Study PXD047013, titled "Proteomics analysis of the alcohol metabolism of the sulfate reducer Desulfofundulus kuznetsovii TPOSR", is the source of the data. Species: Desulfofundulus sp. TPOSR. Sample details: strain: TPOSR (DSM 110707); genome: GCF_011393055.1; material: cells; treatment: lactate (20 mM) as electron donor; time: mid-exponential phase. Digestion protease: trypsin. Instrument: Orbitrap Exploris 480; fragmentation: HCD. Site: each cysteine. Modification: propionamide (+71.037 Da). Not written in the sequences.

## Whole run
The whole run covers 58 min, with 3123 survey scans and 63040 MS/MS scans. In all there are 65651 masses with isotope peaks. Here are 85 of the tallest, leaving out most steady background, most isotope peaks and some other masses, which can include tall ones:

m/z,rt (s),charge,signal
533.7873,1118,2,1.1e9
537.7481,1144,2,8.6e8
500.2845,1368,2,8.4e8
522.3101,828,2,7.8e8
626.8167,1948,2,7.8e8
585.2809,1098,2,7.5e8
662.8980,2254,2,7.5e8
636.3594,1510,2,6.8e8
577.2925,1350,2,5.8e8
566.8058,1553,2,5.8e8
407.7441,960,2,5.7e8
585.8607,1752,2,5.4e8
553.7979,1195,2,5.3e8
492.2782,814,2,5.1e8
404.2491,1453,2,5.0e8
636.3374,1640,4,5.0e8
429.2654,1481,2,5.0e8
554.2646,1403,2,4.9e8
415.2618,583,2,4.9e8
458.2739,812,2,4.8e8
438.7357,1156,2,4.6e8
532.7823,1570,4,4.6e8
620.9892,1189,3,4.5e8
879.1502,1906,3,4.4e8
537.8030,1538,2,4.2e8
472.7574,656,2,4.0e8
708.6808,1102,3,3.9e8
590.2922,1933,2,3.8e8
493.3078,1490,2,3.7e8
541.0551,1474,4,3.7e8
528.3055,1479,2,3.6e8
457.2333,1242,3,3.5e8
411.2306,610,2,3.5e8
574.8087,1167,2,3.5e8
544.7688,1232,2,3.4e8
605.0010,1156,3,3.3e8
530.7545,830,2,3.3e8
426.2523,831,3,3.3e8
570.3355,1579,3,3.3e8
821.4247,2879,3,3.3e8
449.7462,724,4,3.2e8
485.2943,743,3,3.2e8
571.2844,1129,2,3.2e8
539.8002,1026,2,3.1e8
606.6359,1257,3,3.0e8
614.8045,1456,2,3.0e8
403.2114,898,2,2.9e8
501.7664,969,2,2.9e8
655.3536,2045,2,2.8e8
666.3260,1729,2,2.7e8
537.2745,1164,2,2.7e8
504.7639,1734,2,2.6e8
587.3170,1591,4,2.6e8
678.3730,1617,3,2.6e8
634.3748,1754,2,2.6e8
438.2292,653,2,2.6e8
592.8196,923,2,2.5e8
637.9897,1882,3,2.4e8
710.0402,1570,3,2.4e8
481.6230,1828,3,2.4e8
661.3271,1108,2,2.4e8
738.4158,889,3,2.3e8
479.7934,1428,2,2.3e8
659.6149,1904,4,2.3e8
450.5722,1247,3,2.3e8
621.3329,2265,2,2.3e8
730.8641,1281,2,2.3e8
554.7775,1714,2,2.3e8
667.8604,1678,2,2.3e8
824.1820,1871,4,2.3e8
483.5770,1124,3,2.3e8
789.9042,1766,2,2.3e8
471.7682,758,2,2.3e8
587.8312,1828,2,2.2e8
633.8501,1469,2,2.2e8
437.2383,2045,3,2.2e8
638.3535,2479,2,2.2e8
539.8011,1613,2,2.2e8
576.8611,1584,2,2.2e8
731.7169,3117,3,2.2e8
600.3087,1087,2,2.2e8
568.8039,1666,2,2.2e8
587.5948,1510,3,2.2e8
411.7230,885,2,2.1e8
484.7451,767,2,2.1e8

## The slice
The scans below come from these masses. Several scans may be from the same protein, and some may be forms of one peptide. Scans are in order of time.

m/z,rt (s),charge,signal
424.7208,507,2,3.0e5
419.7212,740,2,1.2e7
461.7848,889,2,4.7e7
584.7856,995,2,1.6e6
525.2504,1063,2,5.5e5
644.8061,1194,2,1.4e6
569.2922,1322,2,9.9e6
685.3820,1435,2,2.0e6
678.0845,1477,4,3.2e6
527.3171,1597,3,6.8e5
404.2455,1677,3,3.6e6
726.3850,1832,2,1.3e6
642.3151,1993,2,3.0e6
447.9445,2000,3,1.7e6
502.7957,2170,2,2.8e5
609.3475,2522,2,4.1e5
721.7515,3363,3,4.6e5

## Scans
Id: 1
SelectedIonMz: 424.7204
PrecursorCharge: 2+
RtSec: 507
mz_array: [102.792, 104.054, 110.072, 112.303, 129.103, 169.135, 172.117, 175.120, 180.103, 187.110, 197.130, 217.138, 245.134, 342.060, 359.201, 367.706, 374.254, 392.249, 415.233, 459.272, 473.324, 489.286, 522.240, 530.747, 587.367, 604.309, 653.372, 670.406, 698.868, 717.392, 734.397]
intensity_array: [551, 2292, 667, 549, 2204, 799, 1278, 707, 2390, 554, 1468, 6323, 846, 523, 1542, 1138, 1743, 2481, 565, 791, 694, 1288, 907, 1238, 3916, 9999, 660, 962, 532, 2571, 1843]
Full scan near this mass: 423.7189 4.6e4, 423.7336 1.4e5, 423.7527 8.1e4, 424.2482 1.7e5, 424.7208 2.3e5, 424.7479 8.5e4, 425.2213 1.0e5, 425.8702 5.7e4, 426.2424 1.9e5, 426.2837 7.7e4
Peak identities: 604.309 is y5; 217.138 is a2; 717.392 is y6; 104.054 is imm. M; 374.254 is y3; 359.201 is y6(2+); 489.286 is y4; 245.134 is b2; 175.120 is y1
Putative IDs:
- MIDDKAR, probability 99%
Source protein: histidine kinase (SAMN02745219_01165, A0A1M6EAU4, Desulfofundulus thermosubterraneus)

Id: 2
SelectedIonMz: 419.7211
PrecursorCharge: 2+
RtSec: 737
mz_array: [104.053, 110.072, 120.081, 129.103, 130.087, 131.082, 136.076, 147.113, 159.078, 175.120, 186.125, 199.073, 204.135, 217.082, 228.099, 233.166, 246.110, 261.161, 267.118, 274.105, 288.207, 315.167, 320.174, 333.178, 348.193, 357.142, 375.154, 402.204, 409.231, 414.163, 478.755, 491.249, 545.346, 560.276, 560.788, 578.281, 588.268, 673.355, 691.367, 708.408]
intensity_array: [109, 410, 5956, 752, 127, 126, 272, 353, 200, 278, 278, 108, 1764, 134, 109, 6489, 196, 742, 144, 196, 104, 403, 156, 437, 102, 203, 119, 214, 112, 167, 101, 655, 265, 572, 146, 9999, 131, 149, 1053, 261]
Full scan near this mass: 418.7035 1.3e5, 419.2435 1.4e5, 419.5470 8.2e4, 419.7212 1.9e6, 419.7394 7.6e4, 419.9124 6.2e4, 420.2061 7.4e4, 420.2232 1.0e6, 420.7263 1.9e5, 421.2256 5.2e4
Peak identities: 578.281 is y6; 233.166 is a2; 120.081 is imm. F; 204.135 is y2; 691.367 is y7; 129.103 is y1-H2O; 261.161 is b2; 491.249 is y5; 560.276 is y6-H2O; 333.178 is y3; 315.167 is y3-H2O; 147.113 is y1; 186.125 is y2-H2O; 402.204 is y4-H2O; 159.078 is internal SA; 246.110 is internal SAS; 274.105 is internal SEG; 673.355 is y7-H2O; 217.082 is internal SE; 130.087 is y1-NH3; 131.082 is internal SA-CO; 375.154 is internal SASE; 228.099 is internal SAS-H2O; 199.073 is internal SE-H2O; 348.193 is b3
Putative IDs:
- FISASEGK, probability 99%
Source protein: Hydrogenase iron-sulfur subunit (GFC01_04345, A0A6N7IND7, Desulfofundulus thermobenzoicus)

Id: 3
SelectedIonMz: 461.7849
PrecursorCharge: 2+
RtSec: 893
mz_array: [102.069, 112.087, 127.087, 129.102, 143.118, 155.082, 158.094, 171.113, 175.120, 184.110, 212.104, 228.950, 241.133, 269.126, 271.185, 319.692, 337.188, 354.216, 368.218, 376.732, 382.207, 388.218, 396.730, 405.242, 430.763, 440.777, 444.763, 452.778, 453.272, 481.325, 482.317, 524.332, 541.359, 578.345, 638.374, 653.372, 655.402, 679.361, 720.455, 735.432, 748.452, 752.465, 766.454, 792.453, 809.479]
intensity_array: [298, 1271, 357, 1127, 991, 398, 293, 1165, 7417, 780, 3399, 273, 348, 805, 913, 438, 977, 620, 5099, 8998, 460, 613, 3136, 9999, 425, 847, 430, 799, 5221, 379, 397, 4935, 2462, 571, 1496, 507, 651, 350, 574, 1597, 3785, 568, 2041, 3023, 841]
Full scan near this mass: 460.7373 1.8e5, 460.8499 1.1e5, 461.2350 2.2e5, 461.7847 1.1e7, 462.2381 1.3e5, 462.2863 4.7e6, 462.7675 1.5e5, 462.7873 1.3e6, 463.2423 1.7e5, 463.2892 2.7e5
Peak identities: 405.242 is y7(2+); 376.732 is y6(2+); 175.120 is y1; 453.272 is precursor-NH3(2+); 368.218 is y6-NH3(2+); 524.332 is y4-NH3; 748.452 is b7; 212.104 is internal PN; 396.730 is y7-NH3(2+); 792.453 is y7-NH3; 541.359 is y4; 735.432 is y6-NH3; 638.374 is y5-NH3; 112.087 is imm. R-NH3; 171.113 is b2; 143.118 is a2; 271.185 is y4(2+); 809.479 is y7; 269.126 is internal GPN; 452.778 is precursor-H2O(2+); 184.110 is internal PN-CO; 655.402 is y5; 354.216 is a4; 720.455 is a7; 578.345 is internal PNPLR; 752.465 is y6; 382.207 is b4; 319.692 is y5-NH3(2+); 155.082 is internal GP; 127.087 is internal GP-CO; 158.094 is y1-NH3
Putative IDs:
- LGPNPLRR, probability 85%
Source protein: Hydrogenase iron-sulfur subunit (GFC01_04345, A0A6N7IND7, Desulfofundulus thermobenzoicus)

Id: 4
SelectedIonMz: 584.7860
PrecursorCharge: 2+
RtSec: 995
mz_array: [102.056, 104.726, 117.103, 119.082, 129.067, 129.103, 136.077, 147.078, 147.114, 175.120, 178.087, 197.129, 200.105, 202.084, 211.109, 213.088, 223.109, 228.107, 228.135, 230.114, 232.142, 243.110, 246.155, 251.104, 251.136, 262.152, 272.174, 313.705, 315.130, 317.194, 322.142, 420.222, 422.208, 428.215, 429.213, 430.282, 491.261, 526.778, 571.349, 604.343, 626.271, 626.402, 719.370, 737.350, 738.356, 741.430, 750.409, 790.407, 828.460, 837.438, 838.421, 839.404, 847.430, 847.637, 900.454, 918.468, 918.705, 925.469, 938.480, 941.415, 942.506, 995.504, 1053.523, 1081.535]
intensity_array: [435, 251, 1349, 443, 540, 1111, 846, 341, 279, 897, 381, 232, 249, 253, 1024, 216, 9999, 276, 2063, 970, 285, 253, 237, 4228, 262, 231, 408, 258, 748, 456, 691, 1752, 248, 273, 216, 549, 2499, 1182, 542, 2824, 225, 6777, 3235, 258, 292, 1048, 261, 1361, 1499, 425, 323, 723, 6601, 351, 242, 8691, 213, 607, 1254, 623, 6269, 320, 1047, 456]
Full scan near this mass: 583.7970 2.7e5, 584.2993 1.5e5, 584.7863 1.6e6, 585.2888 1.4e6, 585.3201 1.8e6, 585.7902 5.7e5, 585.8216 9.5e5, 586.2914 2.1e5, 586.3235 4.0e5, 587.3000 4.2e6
Peak identities: 223.109 is a2; 918.468 is y10; 847.430 is y9; 251.104 is b2; 719.370 is y7; 604.343 is y6; 491.261 is y5; 420.222 is y4; 790.407 is y8; 230.114 is internal AGT; 175.120 is y1; 136.077 is imm. Y; 315.130 is internal AGAD; 322.142 is b3; 129.067 is internal AG; 1081.535 is y11; 200.105 is internal AGA; 900.454 is y10-H2O; 262.152 is y2
Putative IDs:
- SYAGADLAGTSR, probability 99%
Source protein: Hydrogenase iron-sulfur subunit (GFC01_04345, A0A6N7IND7, Desulfofundulus thermobenzoicus)

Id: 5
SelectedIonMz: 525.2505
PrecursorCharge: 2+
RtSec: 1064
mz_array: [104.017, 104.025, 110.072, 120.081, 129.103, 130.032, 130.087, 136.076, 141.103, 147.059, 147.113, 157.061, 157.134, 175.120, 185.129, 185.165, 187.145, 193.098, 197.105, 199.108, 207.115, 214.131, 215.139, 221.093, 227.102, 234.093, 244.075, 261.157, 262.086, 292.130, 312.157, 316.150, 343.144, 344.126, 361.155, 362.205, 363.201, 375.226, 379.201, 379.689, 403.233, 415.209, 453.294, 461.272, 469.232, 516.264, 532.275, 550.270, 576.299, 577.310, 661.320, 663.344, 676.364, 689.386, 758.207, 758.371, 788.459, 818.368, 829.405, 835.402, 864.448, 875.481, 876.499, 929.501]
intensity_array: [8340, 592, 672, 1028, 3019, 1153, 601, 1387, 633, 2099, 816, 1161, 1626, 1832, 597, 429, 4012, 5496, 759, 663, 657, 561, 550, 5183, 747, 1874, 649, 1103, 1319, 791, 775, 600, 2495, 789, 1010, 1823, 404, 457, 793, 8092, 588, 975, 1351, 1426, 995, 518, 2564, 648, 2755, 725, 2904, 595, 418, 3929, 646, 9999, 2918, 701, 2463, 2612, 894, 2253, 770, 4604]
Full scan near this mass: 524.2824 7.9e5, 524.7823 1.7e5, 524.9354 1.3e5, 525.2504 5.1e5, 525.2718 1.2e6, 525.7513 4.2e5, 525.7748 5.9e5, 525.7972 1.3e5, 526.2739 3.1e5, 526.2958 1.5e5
Peak identities: 758.371 is y6; 379.689 is y6(2+); 193.098 is a2; 221.093 is b2; 661.320 is y5; 532.275 is y4; 829.405 is y7; 175.120 is y1; 136.076 is imm. Y; 469.232 is internal PEEI; 415.209 is y7(2+); 292.130 is b3; 403.233 is y3
Putative IDs:
- GYAPEEIDR, probability 99%
Source protein: Nucleotidyltransferase domain-containing protein (GFC01_00810, A0A6N7ILI4, Desulfofundulus thermobenzoicus)
Likely also present: CSVIDVTNK, charge 2, m/z 525.27; its peaks: 147.113 is y1; 261.157 is y2; 262.086 is b2; 361.155 is b3; 362.205 is y3; 461.272 is y4; 576.299 is y5; 689.386 is y6; 788.459 is y7; 875.481 is y8

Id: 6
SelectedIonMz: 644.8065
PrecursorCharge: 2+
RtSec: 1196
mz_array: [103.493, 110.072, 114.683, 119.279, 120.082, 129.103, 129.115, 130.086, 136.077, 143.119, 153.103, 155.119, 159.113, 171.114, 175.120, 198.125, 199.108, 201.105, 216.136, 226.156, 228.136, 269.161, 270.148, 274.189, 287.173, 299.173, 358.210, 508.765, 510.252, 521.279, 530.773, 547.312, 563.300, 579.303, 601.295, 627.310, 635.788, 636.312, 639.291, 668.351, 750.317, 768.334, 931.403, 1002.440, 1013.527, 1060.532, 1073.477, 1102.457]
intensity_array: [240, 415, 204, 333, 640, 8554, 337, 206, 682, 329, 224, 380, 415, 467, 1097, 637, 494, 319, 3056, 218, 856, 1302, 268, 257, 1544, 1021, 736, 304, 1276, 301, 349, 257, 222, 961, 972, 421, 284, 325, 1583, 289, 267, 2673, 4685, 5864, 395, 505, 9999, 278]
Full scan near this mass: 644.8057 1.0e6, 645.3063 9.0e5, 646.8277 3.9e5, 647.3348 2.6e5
Peak identities: no ion series assigned
Putative IDs: no confident match

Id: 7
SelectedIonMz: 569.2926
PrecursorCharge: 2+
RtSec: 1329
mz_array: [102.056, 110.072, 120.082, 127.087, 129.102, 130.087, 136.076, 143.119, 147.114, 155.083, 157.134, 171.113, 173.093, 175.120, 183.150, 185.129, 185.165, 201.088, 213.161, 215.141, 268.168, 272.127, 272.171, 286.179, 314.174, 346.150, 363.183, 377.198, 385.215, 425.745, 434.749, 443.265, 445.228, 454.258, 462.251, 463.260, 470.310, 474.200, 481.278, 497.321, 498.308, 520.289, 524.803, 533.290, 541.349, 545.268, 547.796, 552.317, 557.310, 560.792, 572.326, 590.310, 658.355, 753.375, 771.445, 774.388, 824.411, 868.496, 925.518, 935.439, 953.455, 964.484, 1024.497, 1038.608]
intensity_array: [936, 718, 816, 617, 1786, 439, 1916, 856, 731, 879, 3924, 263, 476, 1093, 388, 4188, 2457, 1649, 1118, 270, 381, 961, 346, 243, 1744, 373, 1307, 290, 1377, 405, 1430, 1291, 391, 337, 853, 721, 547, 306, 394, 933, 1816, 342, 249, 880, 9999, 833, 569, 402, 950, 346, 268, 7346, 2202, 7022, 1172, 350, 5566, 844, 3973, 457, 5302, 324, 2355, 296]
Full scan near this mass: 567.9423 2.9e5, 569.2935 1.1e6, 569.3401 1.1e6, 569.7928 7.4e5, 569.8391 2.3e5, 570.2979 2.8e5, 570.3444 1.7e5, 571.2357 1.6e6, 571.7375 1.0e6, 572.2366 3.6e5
Peak identities: 590.310 is y6; 753.375 is y7; 824.411 is y8; 953.455 is y9; 185.129 is b2; 157.134 is a2; 1024.497 is y10; 136.076 is imm. Y; 314.174 is b3; 201.088 is internal AE; 363.183 is y3; 175.120 is y1; 272.127 is internal AEA; 102.056 is imm. E; 533.290 is y5; 143.119 is internal AV-CO; 462.251 is y4; 173.093 is internal AE-CO; 935.439 is y9-H2O; 445.228 is y4-NH3; 171.113 is internal AV; 286.179 is a3
Putative IDs:
- LAEAYGAVGMR, probability 99%
Source protein: Acetolactate synthase (SAMN02745219_01104, A0A1M6E5E3, Desulfofundulus thermosubterraneus)

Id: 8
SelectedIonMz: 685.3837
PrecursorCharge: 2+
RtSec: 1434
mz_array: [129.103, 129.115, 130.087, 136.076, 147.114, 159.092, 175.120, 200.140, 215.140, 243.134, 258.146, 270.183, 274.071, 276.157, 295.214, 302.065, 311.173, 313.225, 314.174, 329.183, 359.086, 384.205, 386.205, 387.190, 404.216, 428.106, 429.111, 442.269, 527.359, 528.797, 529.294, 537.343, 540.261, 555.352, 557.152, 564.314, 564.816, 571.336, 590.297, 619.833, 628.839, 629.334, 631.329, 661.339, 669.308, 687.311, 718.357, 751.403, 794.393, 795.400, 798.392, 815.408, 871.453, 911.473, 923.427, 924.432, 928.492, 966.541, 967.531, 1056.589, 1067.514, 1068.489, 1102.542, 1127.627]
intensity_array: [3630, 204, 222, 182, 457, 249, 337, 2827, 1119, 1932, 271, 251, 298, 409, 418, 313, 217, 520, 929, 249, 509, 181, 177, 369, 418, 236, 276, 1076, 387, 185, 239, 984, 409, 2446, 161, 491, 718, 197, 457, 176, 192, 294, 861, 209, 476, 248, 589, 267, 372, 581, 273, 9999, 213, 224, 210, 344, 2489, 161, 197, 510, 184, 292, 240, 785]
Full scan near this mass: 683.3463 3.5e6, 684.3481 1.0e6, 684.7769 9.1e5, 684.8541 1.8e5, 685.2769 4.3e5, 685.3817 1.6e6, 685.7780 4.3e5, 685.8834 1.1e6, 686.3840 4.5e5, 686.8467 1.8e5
Peak identities: 815.408 is y7; 129.103 is y1-H2O; 200.140 is internal AK; 928.492 is y8; 555.352 is b5; 243.134 is b2; 215.140 is a2; 442.269 is b4; 537.343 is b5-H2O; 314.174 is b3; 1127.627 is y10; 718.357 is y6; 313.225 is internal AKL; 1056.589 is y9; 564.314 is y10(2+); 147.114 is y1; 590.297 is y4; 404.216 is y3; 540.261 is internal PGAWQ; 276.157 is y2; 527.359 is a5; 387.190 is y3-NH3; 258.146 is y2-H2O; 329.183 is internal EAK; 159.092 is imm. W; 529.294 is y9(2+) 13C; 911.473 is y8-NH3; 130.087 is y1-NH3; 311.173 is internal EAK-H2O; 661.339 is y5; 628.839 is y11(2+); 528.797 is y9(2+); 386.205 is y3-H2O; 619.833 is y11-H2O(2+); 966.541 is b9
Putative IDs:
- LEAKLPGAWQEK, probability 99%
Source protein: Acetolactate synthase (SAMN02745219_01104, A0A1M6E5E3, Desulfofundulus thermosubterraneus)

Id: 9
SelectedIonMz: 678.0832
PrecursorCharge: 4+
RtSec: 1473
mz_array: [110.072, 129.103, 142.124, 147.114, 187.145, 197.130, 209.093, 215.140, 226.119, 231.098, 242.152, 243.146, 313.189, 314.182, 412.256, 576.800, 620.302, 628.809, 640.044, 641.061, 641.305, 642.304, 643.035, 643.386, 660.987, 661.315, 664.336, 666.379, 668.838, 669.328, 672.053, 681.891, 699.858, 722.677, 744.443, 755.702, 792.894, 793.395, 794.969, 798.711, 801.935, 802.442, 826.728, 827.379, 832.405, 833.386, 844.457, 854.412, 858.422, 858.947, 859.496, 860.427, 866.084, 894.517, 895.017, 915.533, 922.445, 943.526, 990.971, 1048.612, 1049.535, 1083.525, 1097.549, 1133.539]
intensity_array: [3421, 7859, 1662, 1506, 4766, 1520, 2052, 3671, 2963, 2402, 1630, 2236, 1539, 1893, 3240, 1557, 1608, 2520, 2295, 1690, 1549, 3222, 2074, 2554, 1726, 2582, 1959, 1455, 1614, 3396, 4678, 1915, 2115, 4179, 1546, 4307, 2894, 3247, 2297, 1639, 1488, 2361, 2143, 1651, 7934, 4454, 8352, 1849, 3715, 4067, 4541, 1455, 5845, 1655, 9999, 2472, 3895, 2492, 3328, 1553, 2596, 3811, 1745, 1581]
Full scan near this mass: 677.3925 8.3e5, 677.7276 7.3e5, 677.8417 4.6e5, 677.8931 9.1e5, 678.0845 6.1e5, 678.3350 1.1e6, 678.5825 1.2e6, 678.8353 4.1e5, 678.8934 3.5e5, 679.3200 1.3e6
Peak identities: 832.405 is y20(3+); 866.084 is y21(3+); 187.145 is a2; 755.702 is y18(3+); 722.677 is y17(3+); 922.445 is y14(2+); 1083.525 is y17(2+); 858.422 is y13(2+); 215.140 is b2; 110.072 is imm. H; 990.971 is y15(2+); 793.395 is y12(2+) 13C; 792.894 is y12(2+); 661.315 is y15(3+) 13C; 628.809 is y9(2+); 699.858 is y11(2+); 664.336 is y10(2+); 660.987 is y15(3+); 798.711 is y19(3+); 620.302 is y9-NH3(2+); 197.130 is b2-H2O
Putative IDs:
- ITTEVGQHQMWAAHYYTYTRPR, probability 99%
Source protein: Acetolactate synthase (SAMN02745219_01104, A0A1M6E5E3, Desulfofundulus thermosubterraneus)

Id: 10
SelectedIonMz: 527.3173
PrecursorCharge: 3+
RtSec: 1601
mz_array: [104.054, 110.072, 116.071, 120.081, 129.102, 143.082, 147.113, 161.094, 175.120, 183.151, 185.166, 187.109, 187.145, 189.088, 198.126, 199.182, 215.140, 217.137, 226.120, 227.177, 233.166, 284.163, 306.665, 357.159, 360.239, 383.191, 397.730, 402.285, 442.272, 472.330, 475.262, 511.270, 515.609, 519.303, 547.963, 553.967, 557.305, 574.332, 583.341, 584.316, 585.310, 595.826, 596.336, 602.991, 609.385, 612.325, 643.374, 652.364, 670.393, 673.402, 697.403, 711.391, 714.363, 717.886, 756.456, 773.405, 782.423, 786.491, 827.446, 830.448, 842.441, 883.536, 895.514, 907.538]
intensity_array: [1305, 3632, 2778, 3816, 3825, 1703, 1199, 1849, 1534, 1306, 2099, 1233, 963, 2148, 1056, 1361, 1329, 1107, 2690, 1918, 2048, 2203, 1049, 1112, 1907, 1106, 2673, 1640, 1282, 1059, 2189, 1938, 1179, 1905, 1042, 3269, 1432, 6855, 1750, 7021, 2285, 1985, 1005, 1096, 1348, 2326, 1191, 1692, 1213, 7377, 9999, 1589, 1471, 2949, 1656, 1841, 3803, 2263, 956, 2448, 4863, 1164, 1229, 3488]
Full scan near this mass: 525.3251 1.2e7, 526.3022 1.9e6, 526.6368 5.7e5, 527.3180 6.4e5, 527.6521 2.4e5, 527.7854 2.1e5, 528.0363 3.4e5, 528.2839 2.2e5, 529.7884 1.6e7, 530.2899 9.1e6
Peak identities: 697.403 is b6; 673.402 is y6; 584.316 is b5; 574.332 is y5; 907.538 is b8; 397.730 is b7(2+); 786.491 is y7; 402.285 is y3; 175.120 is y1; 557.305 is y5-NH3; 442.272 is y8(2+); 883.536 is y8
Putative IDs:
- NVRVDIPLVGDVKR, probability 99%
Source protein: Acetolactate synthase (SAMN02745219_01104, A0A1M6E5E3, Desulfofundulus thermosubterraneus)

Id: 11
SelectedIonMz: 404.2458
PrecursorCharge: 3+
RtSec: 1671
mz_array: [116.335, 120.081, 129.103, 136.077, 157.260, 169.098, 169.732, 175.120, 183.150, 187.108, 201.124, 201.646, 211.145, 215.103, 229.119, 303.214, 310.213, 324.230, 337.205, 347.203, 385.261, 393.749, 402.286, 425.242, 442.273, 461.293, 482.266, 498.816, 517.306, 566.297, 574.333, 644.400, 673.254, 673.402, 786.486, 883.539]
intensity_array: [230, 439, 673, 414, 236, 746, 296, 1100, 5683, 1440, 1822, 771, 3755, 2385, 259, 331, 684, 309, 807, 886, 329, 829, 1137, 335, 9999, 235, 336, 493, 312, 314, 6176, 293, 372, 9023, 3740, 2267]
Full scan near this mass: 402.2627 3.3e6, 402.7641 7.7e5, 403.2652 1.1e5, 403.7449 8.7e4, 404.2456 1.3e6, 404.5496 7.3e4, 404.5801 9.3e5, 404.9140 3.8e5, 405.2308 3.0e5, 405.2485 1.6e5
Relative to scan 10, the neutral mass is about 369.21 Da lighter. Recurring here: scan 10's y1, y3, y5, y6, y7, y8 and y8(2+). Shifted by that mass: scan 10's b5 to 215.103 (b2 here).
Peak identities: 442.273 is y8(2+); 673.402 is y6; 574.333 is y5; 183.150 is internal IP-CO; 211.145 is internal IP; 786.486 is y7; 215.103 is b2; 883.539 is y8; 201.124 is internal DI-CO; 187.108 is a2; 402.286 is y3; 175.120 is y1; 393.749 is y7(2+); 337.205 is y6(2+); 201.646 is y3(2+); 310.213 is internal PLV; 498.816 is y9(2+); 482.266 is internal PLVGD; 425.242 is b4; 303.214 is y2; 385.261 is y3-NH3; 517.306 is y4; 324.230 is internal IPL; 229.119 is internal DI
Putative IDs:
- VDIPLVGDVKR, probability 99%
Source protein: Acetolactate synthase (SAMN02745219_01104, A0A1M6E5E3, Desulfofundulus thermosubterraneus)

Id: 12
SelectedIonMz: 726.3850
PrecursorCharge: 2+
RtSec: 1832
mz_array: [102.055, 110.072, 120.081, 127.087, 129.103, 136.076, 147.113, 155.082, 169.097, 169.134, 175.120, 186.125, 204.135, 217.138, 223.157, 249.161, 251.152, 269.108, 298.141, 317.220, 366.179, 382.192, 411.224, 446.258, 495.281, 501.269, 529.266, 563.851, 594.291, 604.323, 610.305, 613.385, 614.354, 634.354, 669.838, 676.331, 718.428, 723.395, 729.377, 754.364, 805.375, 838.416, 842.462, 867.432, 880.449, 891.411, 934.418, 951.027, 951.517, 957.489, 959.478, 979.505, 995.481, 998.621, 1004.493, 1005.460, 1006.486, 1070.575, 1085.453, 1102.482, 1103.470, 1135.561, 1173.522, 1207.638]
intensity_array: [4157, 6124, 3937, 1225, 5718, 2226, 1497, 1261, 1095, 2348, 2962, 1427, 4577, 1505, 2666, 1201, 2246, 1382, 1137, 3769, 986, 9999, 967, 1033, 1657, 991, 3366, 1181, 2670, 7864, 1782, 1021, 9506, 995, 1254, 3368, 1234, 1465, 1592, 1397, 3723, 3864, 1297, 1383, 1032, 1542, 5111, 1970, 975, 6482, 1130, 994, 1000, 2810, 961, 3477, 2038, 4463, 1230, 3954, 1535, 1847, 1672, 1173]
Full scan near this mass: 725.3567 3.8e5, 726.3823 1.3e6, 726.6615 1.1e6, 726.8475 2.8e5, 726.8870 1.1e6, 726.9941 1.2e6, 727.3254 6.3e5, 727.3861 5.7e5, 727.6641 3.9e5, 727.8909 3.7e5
Peak identities: 382.192 is b3; 614.354 is y6; 604.323 is y11(2+); 957.489 is y9; 110.072 is imm. H; 129.103 is y1-H2O; 204.135 is y2; 1070.575 is y10; 102.055 is imm. E; 838.416 is b7; 317.220 is y3; 223.157 is internal HI-CO; 251.152 is internal HI; 1135.561 is b10; 610.305 is b5; 495.281 is b4; 729.377 is y7; 217.138 is a2; 147.113 is y1; 723.395 is b6; 186.125 is y2-H2O; 269.108 is internal MH; 842.462 is y8; 669.838 is y12(2+); 1207.638 is y11; 298.141 is internal PAE; 169.097 is internal PA; 446.258 is y4; 366.179 is internal HID; 411.224 is internal PAEI
Putative IDs:
- IMHIDIDPAEIGK, probability 99%
Source protein: Acetolactate synthase (SAMN02745219_01104, A0A1M6E5E3, Desulfofundulus thermosubterraneus)

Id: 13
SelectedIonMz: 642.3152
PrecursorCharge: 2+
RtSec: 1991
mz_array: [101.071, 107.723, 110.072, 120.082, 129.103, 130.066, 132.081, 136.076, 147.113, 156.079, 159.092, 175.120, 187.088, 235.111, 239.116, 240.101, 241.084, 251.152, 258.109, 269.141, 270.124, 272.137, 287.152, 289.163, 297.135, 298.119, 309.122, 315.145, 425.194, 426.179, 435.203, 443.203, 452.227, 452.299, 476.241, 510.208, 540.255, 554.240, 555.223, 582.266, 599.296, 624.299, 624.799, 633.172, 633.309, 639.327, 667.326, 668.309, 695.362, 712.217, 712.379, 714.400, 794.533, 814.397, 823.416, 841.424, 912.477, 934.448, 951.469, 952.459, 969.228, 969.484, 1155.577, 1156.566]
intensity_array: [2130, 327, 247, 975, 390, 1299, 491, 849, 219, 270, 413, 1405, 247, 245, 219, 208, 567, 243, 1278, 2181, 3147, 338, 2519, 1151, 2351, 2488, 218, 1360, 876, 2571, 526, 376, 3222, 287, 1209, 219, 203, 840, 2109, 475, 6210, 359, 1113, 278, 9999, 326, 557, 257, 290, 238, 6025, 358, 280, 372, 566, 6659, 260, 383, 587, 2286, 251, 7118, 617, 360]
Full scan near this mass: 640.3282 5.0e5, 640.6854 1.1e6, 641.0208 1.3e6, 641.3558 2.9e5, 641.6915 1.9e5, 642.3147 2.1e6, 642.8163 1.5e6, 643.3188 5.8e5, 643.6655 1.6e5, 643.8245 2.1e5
Peak identities: 633.309 is precursor-H2O(2+); 969.484 is y7; 841.424 is y6; 599.296 is y4; 712.379 is y5; 452.227 is y3; 426.179 is b3-NH3; 287.152 is a2; 298.119 is b2-NH3; 297.135 is b2-H2O; 952.459 is y7-NH3; 101.071 is a1; 555.223 is b4-NH3; 175.120 is y1; 315.145 is b2; 258.109 is internal QE; 476.241 is y7-H2O(2+); 289.163 is y2; 120.082 is imm. F; 425.194 is b3-H2O; 136.076 is imm. Y; 554.240 is b4-H2O; 951.469 is y7-H2O; 823.416 is y6-H2O; 667.326 is b5-H2O; 435.203 is y3-NH3; 582.266 is y4-NH3; 159.092 is imm. W; 443.203 is b3; 814.397 is b6-H2O; 272.137 is y2-NH3; 668.309 is b5-NH3; 240.101 is internal QE-H2O
Putative IDs:
- QWQELFYNR, probability 99%
Source protein: Acetolactate synthase (SAMN02745219_01104, A0A1M6E5E3, Desulfofundulus thermosubterraneus)

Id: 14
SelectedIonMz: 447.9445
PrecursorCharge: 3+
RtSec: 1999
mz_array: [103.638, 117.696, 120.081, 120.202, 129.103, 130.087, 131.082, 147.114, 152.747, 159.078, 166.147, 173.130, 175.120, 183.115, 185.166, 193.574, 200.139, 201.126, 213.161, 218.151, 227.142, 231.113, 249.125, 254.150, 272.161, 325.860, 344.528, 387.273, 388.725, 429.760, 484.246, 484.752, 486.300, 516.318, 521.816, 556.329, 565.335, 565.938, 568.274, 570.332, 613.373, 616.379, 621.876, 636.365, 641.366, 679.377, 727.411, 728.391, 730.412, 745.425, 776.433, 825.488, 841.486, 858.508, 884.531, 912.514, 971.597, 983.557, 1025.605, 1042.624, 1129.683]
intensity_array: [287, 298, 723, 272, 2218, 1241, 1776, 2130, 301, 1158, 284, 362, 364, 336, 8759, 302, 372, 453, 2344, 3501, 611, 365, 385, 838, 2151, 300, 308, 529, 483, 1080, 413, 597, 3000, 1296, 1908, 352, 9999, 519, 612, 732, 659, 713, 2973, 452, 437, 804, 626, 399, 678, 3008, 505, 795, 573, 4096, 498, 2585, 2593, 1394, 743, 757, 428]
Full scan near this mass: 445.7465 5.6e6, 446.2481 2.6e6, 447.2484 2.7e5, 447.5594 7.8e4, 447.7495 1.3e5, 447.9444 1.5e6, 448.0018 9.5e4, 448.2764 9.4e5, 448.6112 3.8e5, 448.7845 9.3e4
Peak identities: 565.335 is y10(2+); 185.166 is a2; 858.508 is y7; 218.151 is y2; 745.425 is y6; 486.300 is y8(2+); 621.876 is y11(2+); 971.597 is y8; 213.161 is b2; 129.103 is y1-H2O; 272.161 is internal LSA; 147.114 is y1; 521.816 is y9(2+); 131.082 is internal SA-CO; 130.087 is y1-NH3; 159.078 is internal SA; 429.760 is y7(2+); 254.150 is internal LSA-H2O; 1042.624 is y9; 1025.605 is y9-NH3; 616.379 is y5; 727.411 is y6-H2O; 841.486 is y7-NH3; 201.126 is y2-NH3; 728.391 is y6-NH3; 200.139 is y2-H2O; 556.329 is y10-H2O(2+)
Putative IDs:
- VLSALIERLEAK, probability 99%
Source protein: Acetolactate synthase (SAMN02745219_01104, A0A1M6E5E3, Desulfofundulus thermosubterraneus)
Likely also present: LKVILPYEIVR, charge 3, m/z 448.29; its peaks: 175.120 is y1; 387.273 is y3; 516.318 is y4; 679.377 is y5; 776.433 is y6

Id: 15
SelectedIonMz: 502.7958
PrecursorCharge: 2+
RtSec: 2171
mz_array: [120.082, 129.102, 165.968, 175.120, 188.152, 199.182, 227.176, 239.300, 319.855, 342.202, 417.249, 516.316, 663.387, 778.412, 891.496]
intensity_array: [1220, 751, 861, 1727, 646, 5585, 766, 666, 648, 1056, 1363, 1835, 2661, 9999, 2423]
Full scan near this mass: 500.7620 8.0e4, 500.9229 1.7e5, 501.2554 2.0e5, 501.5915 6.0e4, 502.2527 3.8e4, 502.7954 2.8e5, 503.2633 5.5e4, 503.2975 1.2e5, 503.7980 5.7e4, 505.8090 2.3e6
Peak identities: 778.412 is y6; 199.182 is a2; 663.387 is y5; 891.496 is y7; 516.316 is y4; 175.120 is y1; 417.249 is y3; 120.082 is imm. F; 342.202 is b3; 227.176 is b2
Putative IDs:
- LLDFVLER, probability 50%
- LIDFVIER, probability 50%
Mass alone cannot separate the I and L versions.
Source protein: Acetolactate synthase (SAMN02745219_01104, A0A1M6E5E3, Desulfofundulus thermosubterraneus)

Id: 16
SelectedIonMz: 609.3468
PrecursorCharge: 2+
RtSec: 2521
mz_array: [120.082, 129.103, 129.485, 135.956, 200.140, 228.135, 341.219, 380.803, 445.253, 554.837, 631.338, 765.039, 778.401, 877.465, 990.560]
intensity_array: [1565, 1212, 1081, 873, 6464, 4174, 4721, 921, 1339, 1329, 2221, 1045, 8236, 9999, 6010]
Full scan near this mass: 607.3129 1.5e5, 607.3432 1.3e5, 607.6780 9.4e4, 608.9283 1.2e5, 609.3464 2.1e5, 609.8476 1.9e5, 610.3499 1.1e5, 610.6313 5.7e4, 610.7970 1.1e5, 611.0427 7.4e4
Peak identities: 877.465 is y7; 778.401 is y6; 200.140 is a2; 990.560 is y8; 341.219 is b3; 228.135 is b2; 631.338 is y5; 120.082 is imm. F; 445.253 is y4
Putative IDs:
- NLLVFWQAAR, probability 99%
Source protein: UDP-N-acetylglucosamine--N-acetylmuramyl-(pentapeptide) pyrophosphoryl-undecaprenol N-acetylglucosamine transferase (murG, A0A1M6CCK5, Desulfofundulus thermosubterraneus)

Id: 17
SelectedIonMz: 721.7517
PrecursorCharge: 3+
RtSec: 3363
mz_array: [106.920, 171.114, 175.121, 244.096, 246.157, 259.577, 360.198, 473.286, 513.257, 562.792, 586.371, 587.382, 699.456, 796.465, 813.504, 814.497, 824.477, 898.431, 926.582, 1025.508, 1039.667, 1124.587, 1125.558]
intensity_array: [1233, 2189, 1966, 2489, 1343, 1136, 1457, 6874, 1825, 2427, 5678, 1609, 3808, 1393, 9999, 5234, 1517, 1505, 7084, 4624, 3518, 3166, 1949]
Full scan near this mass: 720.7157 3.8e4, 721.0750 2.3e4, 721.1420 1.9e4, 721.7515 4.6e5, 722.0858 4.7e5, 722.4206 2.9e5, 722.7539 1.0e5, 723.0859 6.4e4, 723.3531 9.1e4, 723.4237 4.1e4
Peak identities: 813.504 is y7; 926.582 is y8; 473.286 is y4; 586.371 is y5; 1025.508 is b10; 699.456 is y6; 1039.667 is y9; 1124.587 is b11; 244.096 is internal DQ; 171.114 is b2; 175.121 is y1; 360.198 is y3; 796.465 is y7-NH3; 246.157 is y2
Putative IDs:
- VAANGQQLDQVLINLLLNAR, probability 99%
Source protein: histidine kinase (SAMN02745219_01165, A0A1M6EAU4, Desulfofundulus thermosubterraneus)

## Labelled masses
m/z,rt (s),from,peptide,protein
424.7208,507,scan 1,MIDDKAR,histidine kinase (A0A1M6EAU4)
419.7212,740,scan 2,FISASEGK,Hydrogenase iron-sulfur subunit (A0A6N7IND7)
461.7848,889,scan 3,LGPNPLRR,Hydrogenase iron-sulfur subunit (A0A6N7IND7)
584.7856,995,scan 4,SYAGADLAGTSR,Hydrogenase iron-sulfur subunit (A0A6N7IND7)
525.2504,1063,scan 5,GYAPEEIDR,Nucleotidyltransferase domain-containing protein (A0A6N7ILI4)
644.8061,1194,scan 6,unlabelled,-
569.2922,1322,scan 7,LAEAYGAVGMR,Acetolactate synthase (A0A1M6E5E3)
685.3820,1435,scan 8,LEAKLPGAWQEK,Acetolactate synthase (A0A1M6E5E3)
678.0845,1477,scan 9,ITTEVGQHQMWAAHYYTYTRPR,Acetolactate synthase (A0A1M6E5E3)
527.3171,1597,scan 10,NVRVDIPLVGDVKR,Acetolactate synthase (A0A1M6E5E3)
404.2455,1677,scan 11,VDIPLVGDVKR,Acetolactate synthase (A0A1M6E5E3)
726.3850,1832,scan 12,IMHIDIDPAEIGK,Acetolactate synthase (A0A1M6E5E3)
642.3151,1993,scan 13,QWQELFYNR,Acetolactate synthase (A0A1M6E5E3)
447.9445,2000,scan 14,VLSALIERLEAK,Acetolactate synthase (A0A1M6E5E3)
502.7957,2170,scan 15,LLDFVLER (I or L uncertain),Acetolactate synthase (A0A1M6E5E3)
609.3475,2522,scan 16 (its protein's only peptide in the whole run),NLLVFWQAAR,murG (rests on one peptide)
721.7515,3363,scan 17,VAANGQQLDQVLINLLLNAR,histidine kinase (A0A1M6EAU4)

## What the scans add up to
- Scans 1 and 17: 2 peptides of histidine kinase (SAMN02745219_01165, A0A1M6EAU4, Desulfofundulus thermosubterraneus). These scans cover residues 1-7 and 331-350 of its 452 residues.
- Scans 2, 3 and 4: 3 peptides of Hydrogenase iron-sulfur subunit (GFC01_04345, A0A6N7IND7, Desulfofundulus thermobenzoicus). These scans cover residues 18-29, 107-114 and 130-137 of its 141 residues.
- Scans 7, 8, 9, 10, 11, 12, 13, 14 and 15: 9 peptides of Acetolactate synthase (SAMN02745219_01104, A0A1M6E5E3, Desulfofundulus thermosubterraneus). These scans cover residues 296-342, 379-400, 471-479, 494-504 and 526-533 of its 552 residues.